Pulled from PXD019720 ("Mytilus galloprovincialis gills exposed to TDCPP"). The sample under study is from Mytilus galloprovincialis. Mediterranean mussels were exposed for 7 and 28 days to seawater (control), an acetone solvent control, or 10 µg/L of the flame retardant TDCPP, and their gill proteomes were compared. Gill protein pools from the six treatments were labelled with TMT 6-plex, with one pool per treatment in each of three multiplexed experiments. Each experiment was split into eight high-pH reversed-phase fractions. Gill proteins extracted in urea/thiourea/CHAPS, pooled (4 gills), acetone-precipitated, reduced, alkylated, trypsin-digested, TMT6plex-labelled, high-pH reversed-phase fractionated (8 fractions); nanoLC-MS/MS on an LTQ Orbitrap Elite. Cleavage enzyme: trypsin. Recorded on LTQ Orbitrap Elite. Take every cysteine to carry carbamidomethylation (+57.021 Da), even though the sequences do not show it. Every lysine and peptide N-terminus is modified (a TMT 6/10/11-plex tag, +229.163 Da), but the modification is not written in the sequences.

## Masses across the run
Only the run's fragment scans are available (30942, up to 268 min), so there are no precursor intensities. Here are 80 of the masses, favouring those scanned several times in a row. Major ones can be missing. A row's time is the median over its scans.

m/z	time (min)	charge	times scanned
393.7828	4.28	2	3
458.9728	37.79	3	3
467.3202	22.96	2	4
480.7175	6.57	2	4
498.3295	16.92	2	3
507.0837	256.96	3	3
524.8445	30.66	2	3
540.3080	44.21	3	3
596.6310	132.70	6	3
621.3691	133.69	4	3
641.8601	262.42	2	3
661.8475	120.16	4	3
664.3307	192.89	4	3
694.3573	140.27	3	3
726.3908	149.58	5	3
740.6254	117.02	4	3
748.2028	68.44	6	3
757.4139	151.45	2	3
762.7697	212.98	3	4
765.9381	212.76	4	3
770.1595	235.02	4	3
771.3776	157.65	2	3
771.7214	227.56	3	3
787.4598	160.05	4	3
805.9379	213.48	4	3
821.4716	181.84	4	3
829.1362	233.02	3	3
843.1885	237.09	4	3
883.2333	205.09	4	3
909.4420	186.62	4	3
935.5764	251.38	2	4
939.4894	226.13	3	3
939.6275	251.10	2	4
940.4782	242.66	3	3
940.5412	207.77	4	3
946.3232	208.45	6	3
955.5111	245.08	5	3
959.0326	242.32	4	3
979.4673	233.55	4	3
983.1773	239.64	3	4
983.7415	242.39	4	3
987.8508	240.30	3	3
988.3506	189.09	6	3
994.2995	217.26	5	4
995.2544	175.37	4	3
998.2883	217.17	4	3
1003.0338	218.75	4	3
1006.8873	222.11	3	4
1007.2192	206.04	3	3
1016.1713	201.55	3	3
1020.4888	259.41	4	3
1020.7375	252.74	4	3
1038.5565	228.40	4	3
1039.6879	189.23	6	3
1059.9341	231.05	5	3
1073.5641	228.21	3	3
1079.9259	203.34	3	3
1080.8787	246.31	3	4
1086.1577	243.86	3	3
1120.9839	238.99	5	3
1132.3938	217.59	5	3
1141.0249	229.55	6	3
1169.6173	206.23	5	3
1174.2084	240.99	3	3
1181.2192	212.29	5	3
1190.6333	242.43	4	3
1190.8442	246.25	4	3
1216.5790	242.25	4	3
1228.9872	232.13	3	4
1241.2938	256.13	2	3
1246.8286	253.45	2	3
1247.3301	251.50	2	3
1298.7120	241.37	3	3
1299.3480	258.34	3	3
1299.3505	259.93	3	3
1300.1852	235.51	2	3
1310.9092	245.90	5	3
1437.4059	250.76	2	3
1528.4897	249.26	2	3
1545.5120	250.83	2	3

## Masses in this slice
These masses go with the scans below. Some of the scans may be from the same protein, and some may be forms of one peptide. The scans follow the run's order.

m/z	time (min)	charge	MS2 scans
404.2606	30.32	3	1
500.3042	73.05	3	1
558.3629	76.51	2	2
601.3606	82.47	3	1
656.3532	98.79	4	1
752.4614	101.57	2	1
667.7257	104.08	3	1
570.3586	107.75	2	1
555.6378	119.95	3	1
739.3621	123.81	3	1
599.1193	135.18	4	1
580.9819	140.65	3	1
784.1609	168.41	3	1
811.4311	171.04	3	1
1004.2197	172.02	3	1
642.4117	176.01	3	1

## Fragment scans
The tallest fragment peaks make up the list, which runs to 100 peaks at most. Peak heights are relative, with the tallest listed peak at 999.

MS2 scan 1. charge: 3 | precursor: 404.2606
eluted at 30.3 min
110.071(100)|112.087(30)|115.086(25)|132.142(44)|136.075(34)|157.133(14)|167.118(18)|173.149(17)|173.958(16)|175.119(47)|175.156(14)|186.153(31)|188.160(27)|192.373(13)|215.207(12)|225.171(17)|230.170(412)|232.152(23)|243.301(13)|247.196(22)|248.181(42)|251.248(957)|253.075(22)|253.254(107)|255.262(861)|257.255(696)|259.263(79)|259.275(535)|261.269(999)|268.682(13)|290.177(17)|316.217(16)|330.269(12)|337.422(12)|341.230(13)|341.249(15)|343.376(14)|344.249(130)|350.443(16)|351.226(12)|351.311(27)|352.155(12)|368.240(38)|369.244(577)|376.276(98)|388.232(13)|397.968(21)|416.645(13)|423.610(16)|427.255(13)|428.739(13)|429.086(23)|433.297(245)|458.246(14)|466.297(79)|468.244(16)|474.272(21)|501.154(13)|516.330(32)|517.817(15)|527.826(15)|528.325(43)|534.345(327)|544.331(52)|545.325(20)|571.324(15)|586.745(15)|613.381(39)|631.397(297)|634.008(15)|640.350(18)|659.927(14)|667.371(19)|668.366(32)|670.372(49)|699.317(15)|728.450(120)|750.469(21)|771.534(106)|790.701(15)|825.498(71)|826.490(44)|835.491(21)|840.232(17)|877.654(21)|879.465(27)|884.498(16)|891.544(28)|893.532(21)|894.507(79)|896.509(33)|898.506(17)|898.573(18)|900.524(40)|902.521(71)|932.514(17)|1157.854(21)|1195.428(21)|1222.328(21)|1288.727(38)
Best match: RPPPTGK, 99%
From: Intraflagellar transport protein 88 homolog (MGAL_10B025693, A0A8B6FP75)
Peaks accounted for: imm(R-NH3) (112.087), cleaved tag (230.170), y1 (376.276), y2 (433.297), b2-NH3 (466.297), y3-H2O (516.330), y3 (534.345), y4-H2O (613.381), y4 (631.397), y5 (728.450), y6 (825.498), b6 (835.491)

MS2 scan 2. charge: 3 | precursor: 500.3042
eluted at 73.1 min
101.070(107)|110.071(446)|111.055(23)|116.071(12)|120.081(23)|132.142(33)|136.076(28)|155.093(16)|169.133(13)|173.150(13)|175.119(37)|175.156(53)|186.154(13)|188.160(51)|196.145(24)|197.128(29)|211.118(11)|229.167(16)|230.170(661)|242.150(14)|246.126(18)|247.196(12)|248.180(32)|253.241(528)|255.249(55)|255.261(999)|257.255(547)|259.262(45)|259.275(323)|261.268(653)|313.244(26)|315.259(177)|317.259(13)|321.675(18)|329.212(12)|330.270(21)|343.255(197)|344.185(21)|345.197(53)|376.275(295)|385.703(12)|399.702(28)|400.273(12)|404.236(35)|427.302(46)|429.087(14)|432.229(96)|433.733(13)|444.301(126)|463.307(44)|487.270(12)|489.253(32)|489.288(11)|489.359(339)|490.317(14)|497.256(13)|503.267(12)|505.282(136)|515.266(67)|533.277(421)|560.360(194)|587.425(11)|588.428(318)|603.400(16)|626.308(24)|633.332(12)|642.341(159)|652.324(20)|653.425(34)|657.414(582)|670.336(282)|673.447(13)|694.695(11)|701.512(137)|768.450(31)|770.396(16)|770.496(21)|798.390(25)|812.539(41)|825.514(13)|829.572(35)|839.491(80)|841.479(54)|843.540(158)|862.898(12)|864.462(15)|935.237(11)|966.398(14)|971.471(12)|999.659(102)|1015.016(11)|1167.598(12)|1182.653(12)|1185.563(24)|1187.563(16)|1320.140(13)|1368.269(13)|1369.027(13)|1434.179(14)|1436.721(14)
Best match: DSTHQIVLK, 99%
From: Tyrosine-protein phosphatase non-receptor type 9 (MGAL_10B020998, A0A8B6CJP2)
Peaks accounted for: imm(Q) (101.070), imm(H) (110.071), cleaved tag (230.170), b1 (345.197), y1 (376.275), b5++ (399.702), a2 (404.236), b2 (432.229), y2 (489.359), a3 (505.282), b3-H2O (515.266), b3 (533.277), y3 (588.428), a4 (642.341), b4-H2O (652.324), b4 (670.336), y4 (701.512), a5 (770.396), b5 (798.390), y5-NH3 (812.539), y5 (829.572)

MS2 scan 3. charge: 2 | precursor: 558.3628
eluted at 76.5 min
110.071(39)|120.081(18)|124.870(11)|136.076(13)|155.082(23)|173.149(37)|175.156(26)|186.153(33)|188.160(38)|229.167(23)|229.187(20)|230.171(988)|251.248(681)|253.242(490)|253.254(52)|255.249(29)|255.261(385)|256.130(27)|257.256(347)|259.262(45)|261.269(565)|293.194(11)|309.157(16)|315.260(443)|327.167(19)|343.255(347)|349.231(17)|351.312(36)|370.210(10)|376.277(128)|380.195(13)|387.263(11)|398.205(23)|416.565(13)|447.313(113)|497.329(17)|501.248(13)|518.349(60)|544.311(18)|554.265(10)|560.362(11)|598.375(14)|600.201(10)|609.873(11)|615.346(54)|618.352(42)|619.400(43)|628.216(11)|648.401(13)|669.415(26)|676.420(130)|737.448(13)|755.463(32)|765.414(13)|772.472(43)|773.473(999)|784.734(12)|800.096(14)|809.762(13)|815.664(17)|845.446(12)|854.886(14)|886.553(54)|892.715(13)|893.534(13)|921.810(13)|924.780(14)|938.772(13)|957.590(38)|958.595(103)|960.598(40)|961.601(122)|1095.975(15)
Best match: IPGTAAK, 99%
From: Intraflagellar transport protein 88 homolog (MGAL_10B025693, A0A8B6FP75)
Peaks accounted for: cleaved tag (230.171), PGT internal (256.130), a1 (315.260), PGTA internal (327.167), b1 (343.255), y1 (376.277), PGTAA internal (398.205), y2 (447.313), b3 (497.329), y3 (518.349), b4 (598.375), y4 (619.400), b5 (669.415), y5 (676.420), y6-H2O (755.463), y6 (773.473)

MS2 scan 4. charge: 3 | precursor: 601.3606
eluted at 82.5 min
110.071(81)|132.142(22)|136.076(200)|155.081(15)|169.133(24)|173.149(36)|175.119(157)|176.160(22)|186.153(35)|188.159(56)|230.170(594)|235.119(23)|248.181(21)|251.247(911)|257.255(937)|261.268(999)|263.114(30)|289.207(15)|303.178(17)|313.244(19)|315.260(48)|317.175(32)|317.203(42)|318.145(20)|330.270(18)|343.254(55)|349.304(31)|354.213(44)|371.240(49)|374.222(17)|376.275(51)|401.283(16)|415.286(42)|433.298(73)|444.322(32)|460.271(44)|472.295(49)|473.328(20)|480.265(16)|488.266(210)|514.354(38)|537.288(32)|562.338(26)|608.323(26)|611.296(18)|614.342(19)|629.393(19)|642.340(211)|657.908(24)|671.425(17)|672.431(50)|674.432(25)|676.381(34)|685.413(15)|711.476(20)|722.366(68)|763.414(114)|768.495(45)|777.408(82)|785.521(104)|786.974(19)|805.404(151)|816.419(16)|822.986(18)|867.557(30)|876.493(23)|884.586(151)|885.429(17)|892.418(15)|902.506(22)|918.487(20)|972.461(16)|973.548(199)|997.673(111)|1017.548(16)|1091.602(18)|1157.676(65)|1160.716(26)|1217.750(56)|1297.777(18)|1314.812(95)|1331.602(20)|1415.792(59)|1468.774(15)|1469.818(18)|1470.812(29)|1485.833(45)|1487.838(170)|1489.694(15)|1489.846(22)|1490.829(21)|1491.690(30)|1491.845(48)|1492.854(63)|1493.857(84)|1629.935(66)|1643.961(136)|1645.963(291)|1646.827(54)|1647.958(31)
Best match: SGNPGYIVGKPVR, 99%
From: Tectonic-1/3 (MGAL_10B015279, A0A8B6HEQ9)
Peaks accounted for: imm(Y) (136.076), y1 (175.119), cleaved tag (230.170), a1 (289.207), b1 (317.203), PGY internal (318.145), y3-NH3 (354.213), y3 (371.240), b2 (374.222), a3 (460.271), b3 (488.266), VGK internal (514.354), a5 (614.342), b5 (642.340), y10++ (657.908), y4-NH3 (711.476), y5-NH3 (768.495), a6 (777.408), y5 (785.521), b6 (805.404), y6-NH3 (867.557), y6 (884.586), b7 (918.487), y7 (997.673), b8 (1017.548), y9 (1217.750), y10-NH3 (1297.777), y10 (1314.812)
Likely also present: SYGANYSWNKR/3 at m/z 601.99, with b2 (480.265), b3 (537.288), b4 (608.323), b5 (722.366), b6 (885.429), b7 (972.461)

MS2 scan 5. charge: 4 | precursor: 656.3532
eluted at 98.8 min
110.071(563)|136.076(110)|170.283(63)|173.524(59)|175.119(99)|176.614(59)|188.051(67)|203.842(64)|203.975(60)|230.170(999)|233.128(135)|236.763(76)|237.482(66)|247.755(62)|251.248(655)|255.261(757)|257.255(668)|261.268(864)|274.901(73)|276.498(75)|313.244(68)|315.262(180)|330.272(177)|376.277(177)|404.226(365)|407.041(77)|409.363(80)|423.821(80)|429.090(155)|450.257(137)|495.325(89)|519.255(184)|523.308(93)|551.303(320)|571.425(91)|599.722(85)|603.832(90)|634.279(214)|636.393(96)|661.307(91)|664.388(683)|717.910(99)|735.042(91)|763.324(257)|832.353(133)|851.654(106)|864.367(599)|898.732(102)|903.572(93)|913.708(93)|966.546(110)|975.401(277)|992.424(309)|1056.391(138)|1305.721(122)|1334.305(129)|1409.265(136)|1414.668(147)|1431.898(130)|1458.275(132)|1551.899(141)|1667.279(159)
Best match: GYTIHKVPYIQTEDDTGAR, 99%
From: Nidogen (Entactin) (MGAL_10B075923, A0A8B6DPC7)
Peaks accounted for: imm(H) (110.071), imm(Y) (136.076), y1 (175.119), cleaved tag (230.170), y4 (404.226), b2 (450.257), y5 (519.255), a3 (523.308), b3 (551.303), y6 (634.279), a4 (636.393), b4 (664.388), y7 (763.324), y8 (864.367), y9-NH3 (975.401), y9 (992.424)

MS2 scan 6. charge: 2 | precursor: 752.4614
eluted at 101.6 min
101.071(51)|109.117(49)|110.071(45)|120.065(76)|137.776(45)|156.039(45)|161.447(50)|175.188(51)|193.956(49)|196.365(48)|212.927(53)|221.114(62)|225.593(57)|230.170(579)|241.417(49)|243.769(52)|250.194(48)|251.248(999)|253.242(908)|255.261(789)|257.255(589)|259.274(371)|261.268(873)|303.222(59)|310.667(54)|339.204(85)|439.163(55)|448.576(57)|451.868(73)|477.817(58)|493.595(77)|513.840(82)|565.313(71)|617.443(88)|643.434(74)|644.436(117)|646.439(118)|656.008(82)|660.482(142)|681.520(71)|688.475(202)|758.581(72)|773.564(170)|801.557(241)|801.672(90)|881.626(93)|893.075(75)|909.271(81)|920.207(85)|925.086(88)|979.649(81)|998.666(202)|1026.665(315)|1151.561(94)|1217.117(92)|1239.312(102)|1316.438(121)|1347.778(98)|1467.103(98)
Best match: TKLPQIGSTT, 90%
From: dual-specificity kinase (MGAL_10B045997, A0A8B6G6K2)
Peaks accounted for: imm(Q) (101.071), y1 (120.065), y2 (221.114), cleaved tag (230.170), a1 (303.222), b5++ (513.840), a2 (660.482), b2 (688.475), a3 (773.564), b3 (801.557), b5 (1026.665)

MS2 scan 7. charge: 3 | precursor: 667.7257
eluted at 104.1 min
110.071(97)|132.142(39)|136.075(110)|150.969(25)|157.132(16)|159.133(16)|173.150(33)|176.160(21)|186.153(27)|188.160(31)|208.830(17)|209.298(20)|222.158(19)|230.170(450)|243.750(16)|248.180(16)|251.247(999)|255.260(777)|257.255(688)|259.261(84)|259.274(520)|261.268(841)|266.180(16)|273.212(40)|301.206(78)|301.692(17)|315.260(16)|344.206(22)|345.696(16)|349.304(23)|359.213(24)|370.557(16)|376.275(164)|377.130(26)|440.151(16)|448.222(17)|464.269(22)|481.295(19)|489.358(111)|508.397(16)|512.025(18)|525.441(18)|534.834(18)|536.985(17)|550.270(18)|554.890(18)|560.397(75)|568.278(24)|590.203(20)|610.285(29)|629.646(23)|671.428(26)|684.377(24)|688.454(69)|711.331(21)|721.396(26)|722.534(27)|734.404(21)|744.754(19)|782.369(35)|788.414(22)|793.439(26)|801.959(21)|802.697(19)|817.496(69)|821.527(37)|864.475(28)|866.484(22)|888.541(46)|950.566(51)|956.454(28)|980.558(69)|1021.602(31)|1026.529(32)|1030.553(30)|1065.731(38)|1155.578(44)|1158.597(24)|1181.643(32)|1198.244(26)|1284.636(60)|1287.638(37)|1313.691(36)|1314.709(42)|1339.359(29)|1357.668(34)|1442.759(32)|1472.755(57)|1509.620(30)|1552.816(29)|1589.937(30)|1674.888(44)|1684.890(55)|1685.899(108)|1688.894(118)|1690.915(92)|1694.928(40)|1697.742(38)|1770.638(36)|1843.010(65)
Best match: AYKEAYEQALK, 90%
From: 14-3-3 protein epsilon (MGAL_10B065428, A0A8B6HIS2)
Peaks accounted for: imm(Y) (136.075), cleaved tag (230.170), a1 (273.212), b1 (301.206), y1 (376.275), b2 (464.269), y2 (489.358), y3 (560.397), y4-NH3 (671.428), y4 (688.454), y5 (817.496), b3 (821.527), b4 (950.566), y6 (980.558), b5 (1021.602)

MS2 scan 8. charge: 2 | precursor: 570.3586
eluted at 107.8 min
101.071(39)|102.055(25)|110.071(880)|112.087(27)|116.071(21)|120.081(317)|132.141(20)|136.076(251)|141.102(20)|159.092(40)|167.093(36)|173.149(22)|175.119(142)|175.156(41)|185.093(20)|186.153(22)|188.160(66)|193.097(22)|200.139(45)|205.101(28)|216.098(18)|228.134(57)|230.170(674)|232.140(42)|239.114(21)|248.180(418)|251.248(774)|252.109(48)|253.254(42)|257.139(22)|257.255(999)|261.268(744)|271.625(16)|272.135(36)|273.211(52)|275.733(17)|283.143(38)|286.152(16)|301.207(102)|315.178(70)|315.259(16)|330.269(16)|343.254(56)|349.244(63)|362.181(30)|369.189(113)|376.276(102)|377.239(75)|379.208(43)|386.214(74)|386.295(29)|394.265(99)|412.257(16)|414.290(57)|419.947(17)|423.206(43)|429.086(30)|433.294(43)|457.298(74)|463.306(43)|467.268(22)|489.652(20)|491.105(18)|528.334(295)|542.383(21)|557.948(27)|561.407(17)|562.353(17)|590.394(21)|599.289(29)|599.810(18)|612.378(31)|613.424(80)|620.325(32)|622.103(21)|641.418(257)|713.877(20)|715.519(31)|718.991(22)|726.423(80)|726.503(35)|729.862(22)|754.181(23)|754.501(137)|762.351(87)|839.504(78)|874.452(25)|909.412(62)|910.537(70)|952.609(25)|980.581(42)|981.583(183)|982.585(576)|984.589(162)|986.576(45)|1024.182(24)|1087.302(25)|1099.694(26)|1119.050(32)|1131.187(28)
Best match: AINILPNR, 90%
From: Ganglioside GM2 activator (MGAL_10B021868, A0A8B6EFR8)
Peaks accounted for: imm(R-NH3) (112.087), y1 (175.119), cleaved tag (230.170), y2-NH3 (272.135), a1 (273.211), b1 (301.207), y3-NH3 (369.189), y3 (386.214), a2 (386.295), b2 (414.290), b3 (528.334), y5 (612.378), a4 (613.424), b4 (641.418), y6 (726.423), a5 (726.503), b5 (754.501), y7 (839.504)

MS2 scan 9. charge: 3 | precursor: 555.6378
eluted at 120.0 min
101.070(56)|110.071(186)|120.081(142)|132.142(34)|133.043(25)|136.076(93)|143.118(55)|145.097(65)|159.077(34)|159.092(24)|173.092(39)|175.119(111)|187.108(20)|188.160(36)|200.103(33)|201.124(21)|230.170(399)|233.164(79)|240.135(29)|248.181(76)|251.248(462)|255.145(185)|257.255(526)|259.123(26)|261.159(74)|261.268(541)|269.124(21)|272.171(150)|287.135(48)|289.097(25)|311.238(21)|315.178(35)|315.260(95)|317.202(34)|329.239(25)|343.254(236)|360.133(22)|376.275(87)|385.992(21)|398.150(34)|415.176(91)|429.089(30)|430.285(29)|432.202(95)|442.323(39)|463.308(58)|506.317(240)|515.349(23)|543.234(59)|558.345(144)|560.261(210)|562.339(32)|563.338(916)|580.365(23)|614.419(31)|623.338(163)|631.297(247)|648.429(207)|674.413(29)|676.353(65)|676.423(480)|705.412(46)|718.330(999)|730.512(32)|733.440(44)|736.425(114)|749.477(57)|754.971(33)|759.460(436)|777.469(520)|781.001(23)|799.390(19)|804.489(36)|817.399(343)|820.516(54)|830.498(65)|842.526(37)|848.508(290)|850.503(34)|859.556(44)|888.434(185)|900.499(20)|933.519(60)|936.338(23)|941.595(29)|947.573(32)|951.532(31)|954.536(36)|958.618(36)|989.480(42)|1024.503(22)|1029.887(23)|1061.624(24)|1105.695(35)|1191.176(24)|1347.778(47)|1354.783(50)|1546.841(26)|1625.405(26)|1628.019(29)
Best match: LYGITAVSAQCPR, 99%
From: Nidogen (Entactin) (MGAL_10B075923, A0A8B6DPC7)
Peaks accounted for: imm(Q) (101.070), imm(C(cam)) (133.043), imm(Y) (136.076), TA-CO internal (145.097), SA internal (159.077), TA internal (173.092), y1 (175.119), VS internal (187.108), AQ internal (200.103), cleaved tag (230.170), y2-NH3 (255.145), SAQ-H2O internal (269.124), y2 (272.171), SAQ internal (287.135), QC internal (289.097), a1 (315.260), b1 (343.254), AQC internal (360.133), y3-NH3 (415.176), y3 (432.202), b2 (506.317), y4-NH3 (543.234), y4 (560.261), b3 (563.338), y5 (631.297), a4 (648.429), b4 (676.423), y6 (718.330), a5 (749.477), b5-H2O (759.460), b5 (777.469), y7-H2O (799.390), y7 (817.399), a6 (820.516), b6-H2O (830.498), b6 (848.508), y8 (888.434), b7 (947.573), y9 (989.480)

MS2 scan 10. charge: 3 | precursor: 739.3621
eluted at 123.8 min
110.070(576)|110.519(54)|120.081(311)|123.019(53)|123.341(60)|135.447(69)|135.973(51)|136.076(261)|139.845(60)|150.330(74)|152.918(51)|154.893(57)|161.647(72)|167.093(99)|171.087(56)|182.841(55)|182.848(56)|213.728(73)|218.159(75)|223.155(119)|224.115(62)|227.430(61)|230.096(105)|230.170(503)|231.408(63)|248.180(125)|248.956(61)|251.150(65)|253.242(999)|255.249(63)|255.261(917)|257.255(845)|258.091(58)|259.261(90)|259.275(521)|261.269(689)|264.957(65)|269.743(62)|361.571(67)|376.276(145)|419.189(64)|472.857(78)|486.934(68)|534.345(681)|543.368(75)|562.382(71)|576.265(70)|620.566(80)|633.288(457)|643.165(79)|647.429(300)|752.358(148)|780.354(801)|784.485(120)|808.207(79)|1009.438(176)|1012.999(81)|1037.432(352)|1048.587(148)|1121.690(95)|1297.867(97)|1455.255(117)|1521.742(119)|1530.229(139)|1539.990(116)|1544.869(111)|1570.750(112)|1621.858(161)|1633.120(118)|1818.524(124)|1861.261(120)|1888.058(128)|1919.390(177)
Best match: DCAGFPCMYTHLSAK, 99%
From: Uncharacterized protein (MGAL_10B003184, A0A8B6H0B8)
Peaks accounted for: imm(H) (110.070), imm(F) (120.081), imm(Y) (136.076), cleaved tag (230.170), y1 (376.276), y3 (534.345), b3 (576.265), b4 (633.288), y4 (647.429), a5 (752.358), b5 (780.354), y5 (784.485), a7 (1009.438), b7 (1037.432), y7 (1048.587)

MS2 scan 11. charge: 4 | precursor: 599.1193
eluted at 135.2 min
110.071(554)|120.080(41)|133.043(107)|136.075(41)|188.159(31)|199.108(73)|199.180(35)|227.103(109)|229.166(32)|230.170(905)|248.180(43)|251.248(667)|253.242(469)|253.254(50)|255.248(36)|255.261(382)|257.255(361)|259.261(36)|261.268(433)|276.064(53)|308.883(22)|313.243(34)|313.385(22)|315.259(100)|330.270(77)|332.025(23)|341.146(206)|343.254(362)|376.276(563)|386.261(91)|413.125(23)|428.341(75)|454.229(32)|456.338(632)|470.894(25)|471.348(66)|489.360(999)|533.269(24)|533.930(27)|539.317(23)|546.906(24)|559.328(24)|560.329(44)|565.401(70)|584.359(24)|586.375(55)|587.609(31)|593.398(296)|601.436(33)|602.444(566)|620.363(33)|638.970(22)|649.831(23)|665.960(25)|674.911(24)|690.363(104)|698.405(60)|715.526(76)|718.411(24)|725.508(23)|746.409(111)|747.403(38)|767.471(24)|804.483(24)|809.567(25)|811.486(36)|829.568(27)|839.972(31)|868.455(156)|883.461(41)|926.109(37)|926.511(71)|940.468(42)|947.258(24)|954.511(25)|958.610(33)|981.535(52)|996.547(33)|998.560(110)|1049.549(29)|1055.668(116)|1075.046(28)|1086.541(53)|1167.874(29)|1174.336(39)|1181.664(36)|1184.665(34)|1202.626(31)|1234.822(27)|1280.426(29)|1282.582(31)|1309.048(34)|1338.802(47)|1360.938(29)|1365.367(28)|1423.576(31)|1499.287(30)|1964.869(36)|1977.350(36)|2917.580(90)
Best match: IIHCDLKPENILLK, 99%
From: dual-specificity kinase (MGAL_10B045997, A0A8B6G6K2)
Peaks accounted for: imm(H) (110.071), imm(C(cam)) (133.043), PE-CO internal (199.108), PE internal (227.103), cleaved tag (230.170), CD internal (276.064), a1 (315.259), PEN internal (341.146), b1 (343.254), y1 (376.276), HCD internal (413.125), a2 (428.341), PENI internal (454.229), b2 (456.338), y2-H2O (471.348), y2 (489.360), a3 (565.401), KPE internal (584.359), DLK internal (586.375), b3 (593.398), y3 (602.444), KPEN internal (698.405), y4 (715.526), CDLK internal (746.409), y5 (829.568), b10++ (839.972), b5 (868.455), y6 (958.610), b6 (981.535), y7 (1055.668), b7 (1338.802)

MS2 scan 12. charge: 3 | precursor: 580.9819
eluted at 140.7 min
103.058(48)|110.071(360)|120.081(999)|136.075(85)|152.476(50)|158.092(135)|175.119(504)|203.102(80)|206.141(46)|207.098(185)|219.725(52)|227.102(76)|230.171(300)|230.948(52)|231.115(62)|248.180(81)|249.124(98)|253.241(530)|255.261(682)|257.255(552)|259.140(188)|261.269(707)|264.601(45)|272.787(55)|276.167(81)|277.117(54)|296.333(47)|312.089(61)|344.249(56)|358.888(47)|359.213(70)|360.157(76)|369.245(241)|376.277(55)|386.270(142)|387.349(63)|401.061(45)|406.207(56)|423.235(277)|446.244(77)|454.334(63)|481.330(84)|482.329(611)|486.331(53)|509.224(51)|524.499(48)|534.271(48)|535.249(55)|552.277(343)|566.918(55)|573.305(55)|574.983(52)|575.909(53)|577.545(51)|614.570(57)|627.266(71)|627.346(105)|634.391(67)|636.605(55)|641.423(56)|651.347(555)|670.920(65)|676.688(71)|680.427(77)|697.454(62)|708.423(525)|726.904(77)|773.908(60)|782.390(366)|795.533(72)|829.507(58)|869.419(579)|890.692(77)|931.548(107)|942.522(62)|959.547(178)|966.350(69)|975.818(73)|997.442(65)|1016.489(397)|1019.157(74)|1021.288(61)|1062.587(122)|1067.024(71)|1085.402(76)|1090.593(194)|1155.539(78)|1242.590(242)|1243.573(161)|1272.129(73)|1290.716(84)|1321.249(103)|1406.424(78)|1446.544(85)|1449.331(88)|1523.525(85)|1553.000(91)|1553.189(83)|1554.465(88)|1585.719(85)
Best match: RIPEFSMVEFTR, 99%
From: ADP-ribosylation factor-like protein 2-binding protein (MGAL_10B073436, A0A8B6C6D0)
Peaks accounted for: imm(F) (120.081), y1-NH3 (158.092), y1 (175.119), PE internal (227.102), cleaved tag (230.171), MV internal (231.115), FT internal (249.124), y2-NH3 (259.140), y2 (276.167), EF internal (277.117), MVE internal (360.157), b1 (386.270), y3-NH3 (406.207), y3 (423.235), b2-NH3 (482.329), y4-H2O (534.271), y4-NH3 (535.249), y4 (552.277), precursor-H2O+++ (574.983), y5 (651.347), b4-NH3 (708.423), y6 (782.390), y7 (869.419), b6-NH3 (942.522), b6 (959.547), y8 (1016.489), b7 (1090.593), y10 (1242.590)

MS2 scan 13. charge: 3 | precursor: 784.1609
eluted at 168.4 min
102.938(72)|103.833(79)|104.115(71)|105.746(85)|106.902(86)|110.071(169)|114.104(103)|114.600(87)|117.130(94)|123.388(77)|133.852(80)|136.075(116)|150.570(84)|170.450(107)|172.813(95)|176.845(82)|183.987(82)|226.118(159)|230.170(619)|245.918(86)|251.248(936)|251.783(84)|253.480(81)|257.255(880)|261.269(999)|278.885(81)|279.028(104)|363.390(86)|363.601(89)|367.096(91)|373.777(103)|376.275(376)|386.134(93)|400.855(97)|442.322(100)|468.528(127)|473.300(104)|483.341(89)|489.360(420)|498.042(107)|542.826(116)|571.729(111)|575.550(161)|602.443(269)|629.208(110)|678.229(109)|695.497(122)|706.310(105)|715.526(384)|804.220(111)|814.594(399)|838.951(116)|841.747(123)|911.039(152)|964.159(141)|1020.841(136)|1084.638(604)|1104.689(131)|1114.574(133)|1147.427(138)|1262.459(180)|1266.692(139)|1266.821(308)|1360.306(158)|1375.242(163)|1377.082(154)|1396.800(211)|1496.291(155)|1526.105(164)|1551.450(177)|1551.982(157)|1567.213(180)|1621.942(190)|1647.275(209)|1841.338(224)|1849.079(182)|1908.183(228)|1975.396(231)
Best match: LKDGPDPQNIVLILK, 90%
From: DnaJ homolog subfamily C member 13 (MGAL_10B074918, A0A8B6FD54)
Peaks accounted for: cleaved tag (230.170), y1 (376.275), y2 (489.360), b6++ (542.826), y3 (602.443), y4 (715.526), y5 (814.594), b6 (1084.638), y9 (1266.821)

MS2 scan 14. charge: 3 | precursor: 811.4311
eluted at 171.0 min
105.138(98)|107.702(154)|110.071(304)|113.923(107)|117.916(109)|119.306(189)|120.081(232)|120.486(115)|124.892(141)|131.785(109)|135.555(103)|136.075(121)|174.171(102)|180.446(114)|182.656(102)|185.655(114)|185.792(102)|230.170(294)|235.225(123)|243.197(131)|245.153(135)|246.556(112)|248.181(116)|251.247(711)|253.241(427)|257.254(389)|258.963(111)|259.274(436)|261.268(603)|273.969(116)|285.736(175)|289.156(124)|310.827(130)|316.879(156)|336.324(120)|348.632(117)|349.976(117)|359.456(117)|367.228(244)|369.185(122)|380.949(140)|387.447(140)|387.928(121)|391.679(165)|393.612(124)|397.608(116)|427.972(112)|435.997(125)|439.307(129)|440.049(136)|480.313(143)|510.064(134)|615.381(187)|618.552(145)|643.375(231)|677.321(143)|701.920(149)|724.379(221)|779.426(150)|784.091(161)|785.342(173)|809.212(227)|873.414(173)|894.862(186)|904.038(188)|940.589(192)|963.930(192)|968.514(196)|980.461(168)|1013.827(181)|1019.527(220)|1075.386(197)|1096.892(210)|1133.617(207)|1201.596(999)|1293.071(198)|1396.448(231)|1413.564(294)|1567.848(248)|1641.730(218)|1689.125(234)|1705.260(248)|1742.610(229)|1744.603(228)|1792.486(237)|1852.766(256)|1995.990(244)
Best match: not identified

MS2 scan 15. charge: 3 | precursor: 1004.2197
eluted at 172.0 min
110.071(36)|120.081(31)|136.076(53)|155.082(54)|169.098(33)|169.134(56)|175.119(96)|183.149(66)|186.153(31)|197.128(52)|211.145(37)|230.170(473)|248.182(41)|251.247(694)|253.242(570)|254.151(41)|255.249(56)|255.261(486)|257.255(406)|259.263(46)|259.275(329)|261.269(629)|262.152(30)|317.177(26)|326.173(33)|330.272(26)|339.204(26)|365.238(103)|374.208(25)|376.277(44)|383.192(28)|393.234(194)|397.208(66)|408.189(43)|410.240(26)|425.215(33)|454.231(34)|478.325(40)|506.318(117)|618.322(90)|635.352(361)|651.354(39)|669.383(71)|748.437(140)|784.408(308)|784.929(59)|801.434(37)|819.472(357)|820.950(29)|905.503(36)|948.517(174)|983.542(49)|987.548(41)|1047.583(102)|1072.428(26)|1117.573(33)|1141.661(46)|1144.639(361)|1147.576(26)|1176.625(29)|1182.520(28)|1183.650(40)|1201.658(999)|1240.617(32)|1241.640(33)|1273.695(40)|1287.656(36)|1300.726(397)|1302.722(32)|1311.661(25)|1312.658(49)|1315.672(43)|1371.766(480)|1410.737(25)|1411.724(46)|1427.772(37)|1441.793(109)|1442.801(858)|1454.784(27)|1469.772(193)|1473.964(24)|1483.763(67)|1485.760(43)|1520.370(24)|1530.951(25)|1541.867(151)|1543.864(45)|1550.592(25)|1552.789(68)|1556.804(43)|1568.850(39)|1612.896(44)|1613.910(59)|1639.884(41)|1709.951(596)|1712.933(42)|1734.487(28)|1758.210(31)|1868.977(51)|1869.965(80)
Best match: YLYDKCPAVAAVGPVEALPIYSR, 99%
From: Cadherin EGF LAG seven-pass G-type receptor 1 (MGAL_10B058960, A0A8B6F1B6)
Peaks accounted for: imm(Y) (136.076), GP internal (155.082), PA internal (169.098), PV-CO internal (169.134), y1 (175.119), LP-CO internal (183.149), PV internal (197.128), LP internal (211.145), cleaved tag (230.170), VGP internal (254.151), y2 (262.152), PVE internal (326.173), PAVA internal (339.204), a1 (365.238), PIY internal (374.208), GPVE internal (383.192), b1 (393.234), PVEA internal (397.208), y3-NH3 (408.189), y7++ (410.240), y3 (425.215), a2 (478.325), b2 (506.318), y5-NH3 (618.322), y5 (635.352), b6++ (651.354), b3 (669.383), y6 (748.437), b4 (784.408), b9++ (784.929), y7 (819.472), b12++ (905.503), y8 (948.517), y9 (1047.583), b5 (1141.661), y10 (1144.639), y11-H2O (1183.650), y11 (1201.658), y12 (1300.726), y13 (1371.766), a8 (1441.793), y14 (1442.801), b8 (1469.772), y15 (1541.867), b9 (1568.850), y16 (1612.896), y16 M+1 (1613.910), b10 (1639.884), y17 (1709.951)

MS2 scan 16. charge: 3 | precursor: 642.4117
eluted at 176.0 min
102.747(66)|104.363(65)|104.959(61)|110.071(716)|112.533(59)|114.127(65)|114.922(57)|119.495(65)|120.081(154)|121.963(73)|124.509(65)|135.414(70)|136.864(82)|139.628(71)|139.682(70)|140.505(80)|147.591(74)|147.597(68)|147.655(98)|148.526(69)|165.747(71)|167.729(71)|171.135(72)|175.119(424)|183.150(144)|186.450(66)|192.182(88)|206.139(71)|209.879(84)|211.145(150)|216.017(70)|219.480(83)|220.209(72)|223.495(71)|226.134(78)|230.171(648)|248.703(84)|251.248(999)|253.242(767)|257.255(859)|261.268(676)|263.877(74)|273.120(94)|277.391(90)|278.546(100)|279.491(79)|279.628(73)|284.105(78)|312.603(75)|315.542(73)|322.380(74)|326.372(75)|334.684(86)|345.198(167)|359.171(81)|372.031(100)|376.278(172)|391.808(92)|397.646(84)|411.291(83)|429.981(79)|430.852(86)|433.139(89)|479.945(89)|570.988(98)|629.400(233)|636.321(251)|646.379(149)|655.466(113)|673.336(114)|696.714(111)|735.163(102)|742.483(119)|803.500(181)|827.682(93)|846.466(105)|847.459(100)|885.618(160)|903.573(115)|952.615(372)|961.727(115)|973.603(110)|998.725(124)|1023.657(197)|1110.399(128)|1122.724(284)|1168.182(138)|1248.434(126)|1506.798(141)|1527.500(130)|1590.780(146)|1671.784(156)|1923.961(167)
Best match: KTDVAPILLILDR, 90%
From: Vacuolar protein sorting-associated protein 45 (MGAL_10B030524, A0A8B6CSC2)
Peaks accounted for: y1 (175.119), cleaved tag (230.171), y2-NH3 (273.120), y5 (629.400), y6 (742.483), b3 (803.500), y8 (952.615), b5 (973.603), y9 (1023.657), y10 (1122.724)

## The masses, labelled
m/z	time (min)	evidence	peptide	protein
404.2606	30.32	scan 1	RPPPTGK	Intraflagellar transport protein 88 homolog (A0A8B6FP75)
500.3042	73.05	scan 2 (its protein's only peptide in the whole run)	DSTHQIVLK	Tyrosine-protein phosphatase non-receptor type 9 (A0A8B6CJP2) (rests on one peptide)
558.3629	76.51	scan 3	IPGTAAK	Intraflagellar transport protein 88 homolog (A0A8B6FP75)
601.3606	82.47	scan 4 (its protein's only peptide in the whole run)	SGNPGYIVGKPVR	Tectonic-1/3 (A0A8B6HEQ9) (rests on one peptide)
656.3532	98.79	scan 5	GYTIHKVPYIQTEDDTGAR	Nidogen (Entactin) (A0A8B6DPC7)
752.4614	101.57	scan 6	TKLPQIGSTT	dual-specificity kinase (A0A8B6G6K2)
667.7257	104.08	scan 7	AYKEAYEQALK	14-3-3 protein epsilon (A0A8B6HIS2)
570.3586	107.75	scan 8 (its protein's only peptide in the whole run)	AINILPNR	Ganglioside GM2 activator (A0A8B6EFR8) (rests on one peptide)
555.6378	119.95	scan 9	LYGITAVSAQCPR	Nidogen (Entactin) (A0A8B6DPC7)
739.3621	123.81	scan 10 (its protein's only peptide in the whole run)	DCAGFPCMYTHLSAK	Uncharacterized protein (A0A8B6H0B8) (rests on one peptide)
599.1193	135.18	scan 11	IIHCDLKPENILLK	dual-specificity kinase (A0A8B6G6K2)
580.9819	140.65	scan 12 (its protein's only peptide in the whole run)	RIPEFSMVEFTR	ADP-ribosylation factor-like protein 2-binding protein (A0A8B6C6D0) (rests on one peptide)
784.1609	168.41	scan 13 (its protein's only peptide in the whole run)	LKDGPDPQNIVLILK	DnaJ homolog subfamily C member 13 (A0A8B6FD54) (rests on one peptide)
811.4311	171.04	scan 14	unknown	-
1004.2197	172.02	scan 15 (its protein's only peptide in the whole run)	YLYDKCPAVAAVGPVEALPIYSR	Cadherin EGF LAG seven-pass G-type receptor 1 (A0A8B6F1B6) (rests on one peptide)
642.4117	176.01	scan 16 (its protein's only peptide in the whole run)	KTDVAPILLILDR	Vacuolar protein sorting-associated protein 45 (A0A8B6CSC2) (rests on one peptide)

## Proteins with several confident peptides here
- Scans 1 and 3: 2 peptides of Intraflagellar transport protein 88 homolog (MGAL_10B025693, A0A8B6FP75). These scans cover residues 54-67 of its 827 residues.
- Scans 5 and 9: 2 peptides of Nidogen (Entactin) (MGAL_10B075923, A0A8B6DPC7). These scans cover residues 365-383 and 609-621 of its 667 residues.
- Scans 6 and 11: 2 peptides of dual-specificity kinase (MGAL_10B045997, A0A8B6G6K2). These scans cover residues 307-320 and 560-569 of its 569 residues.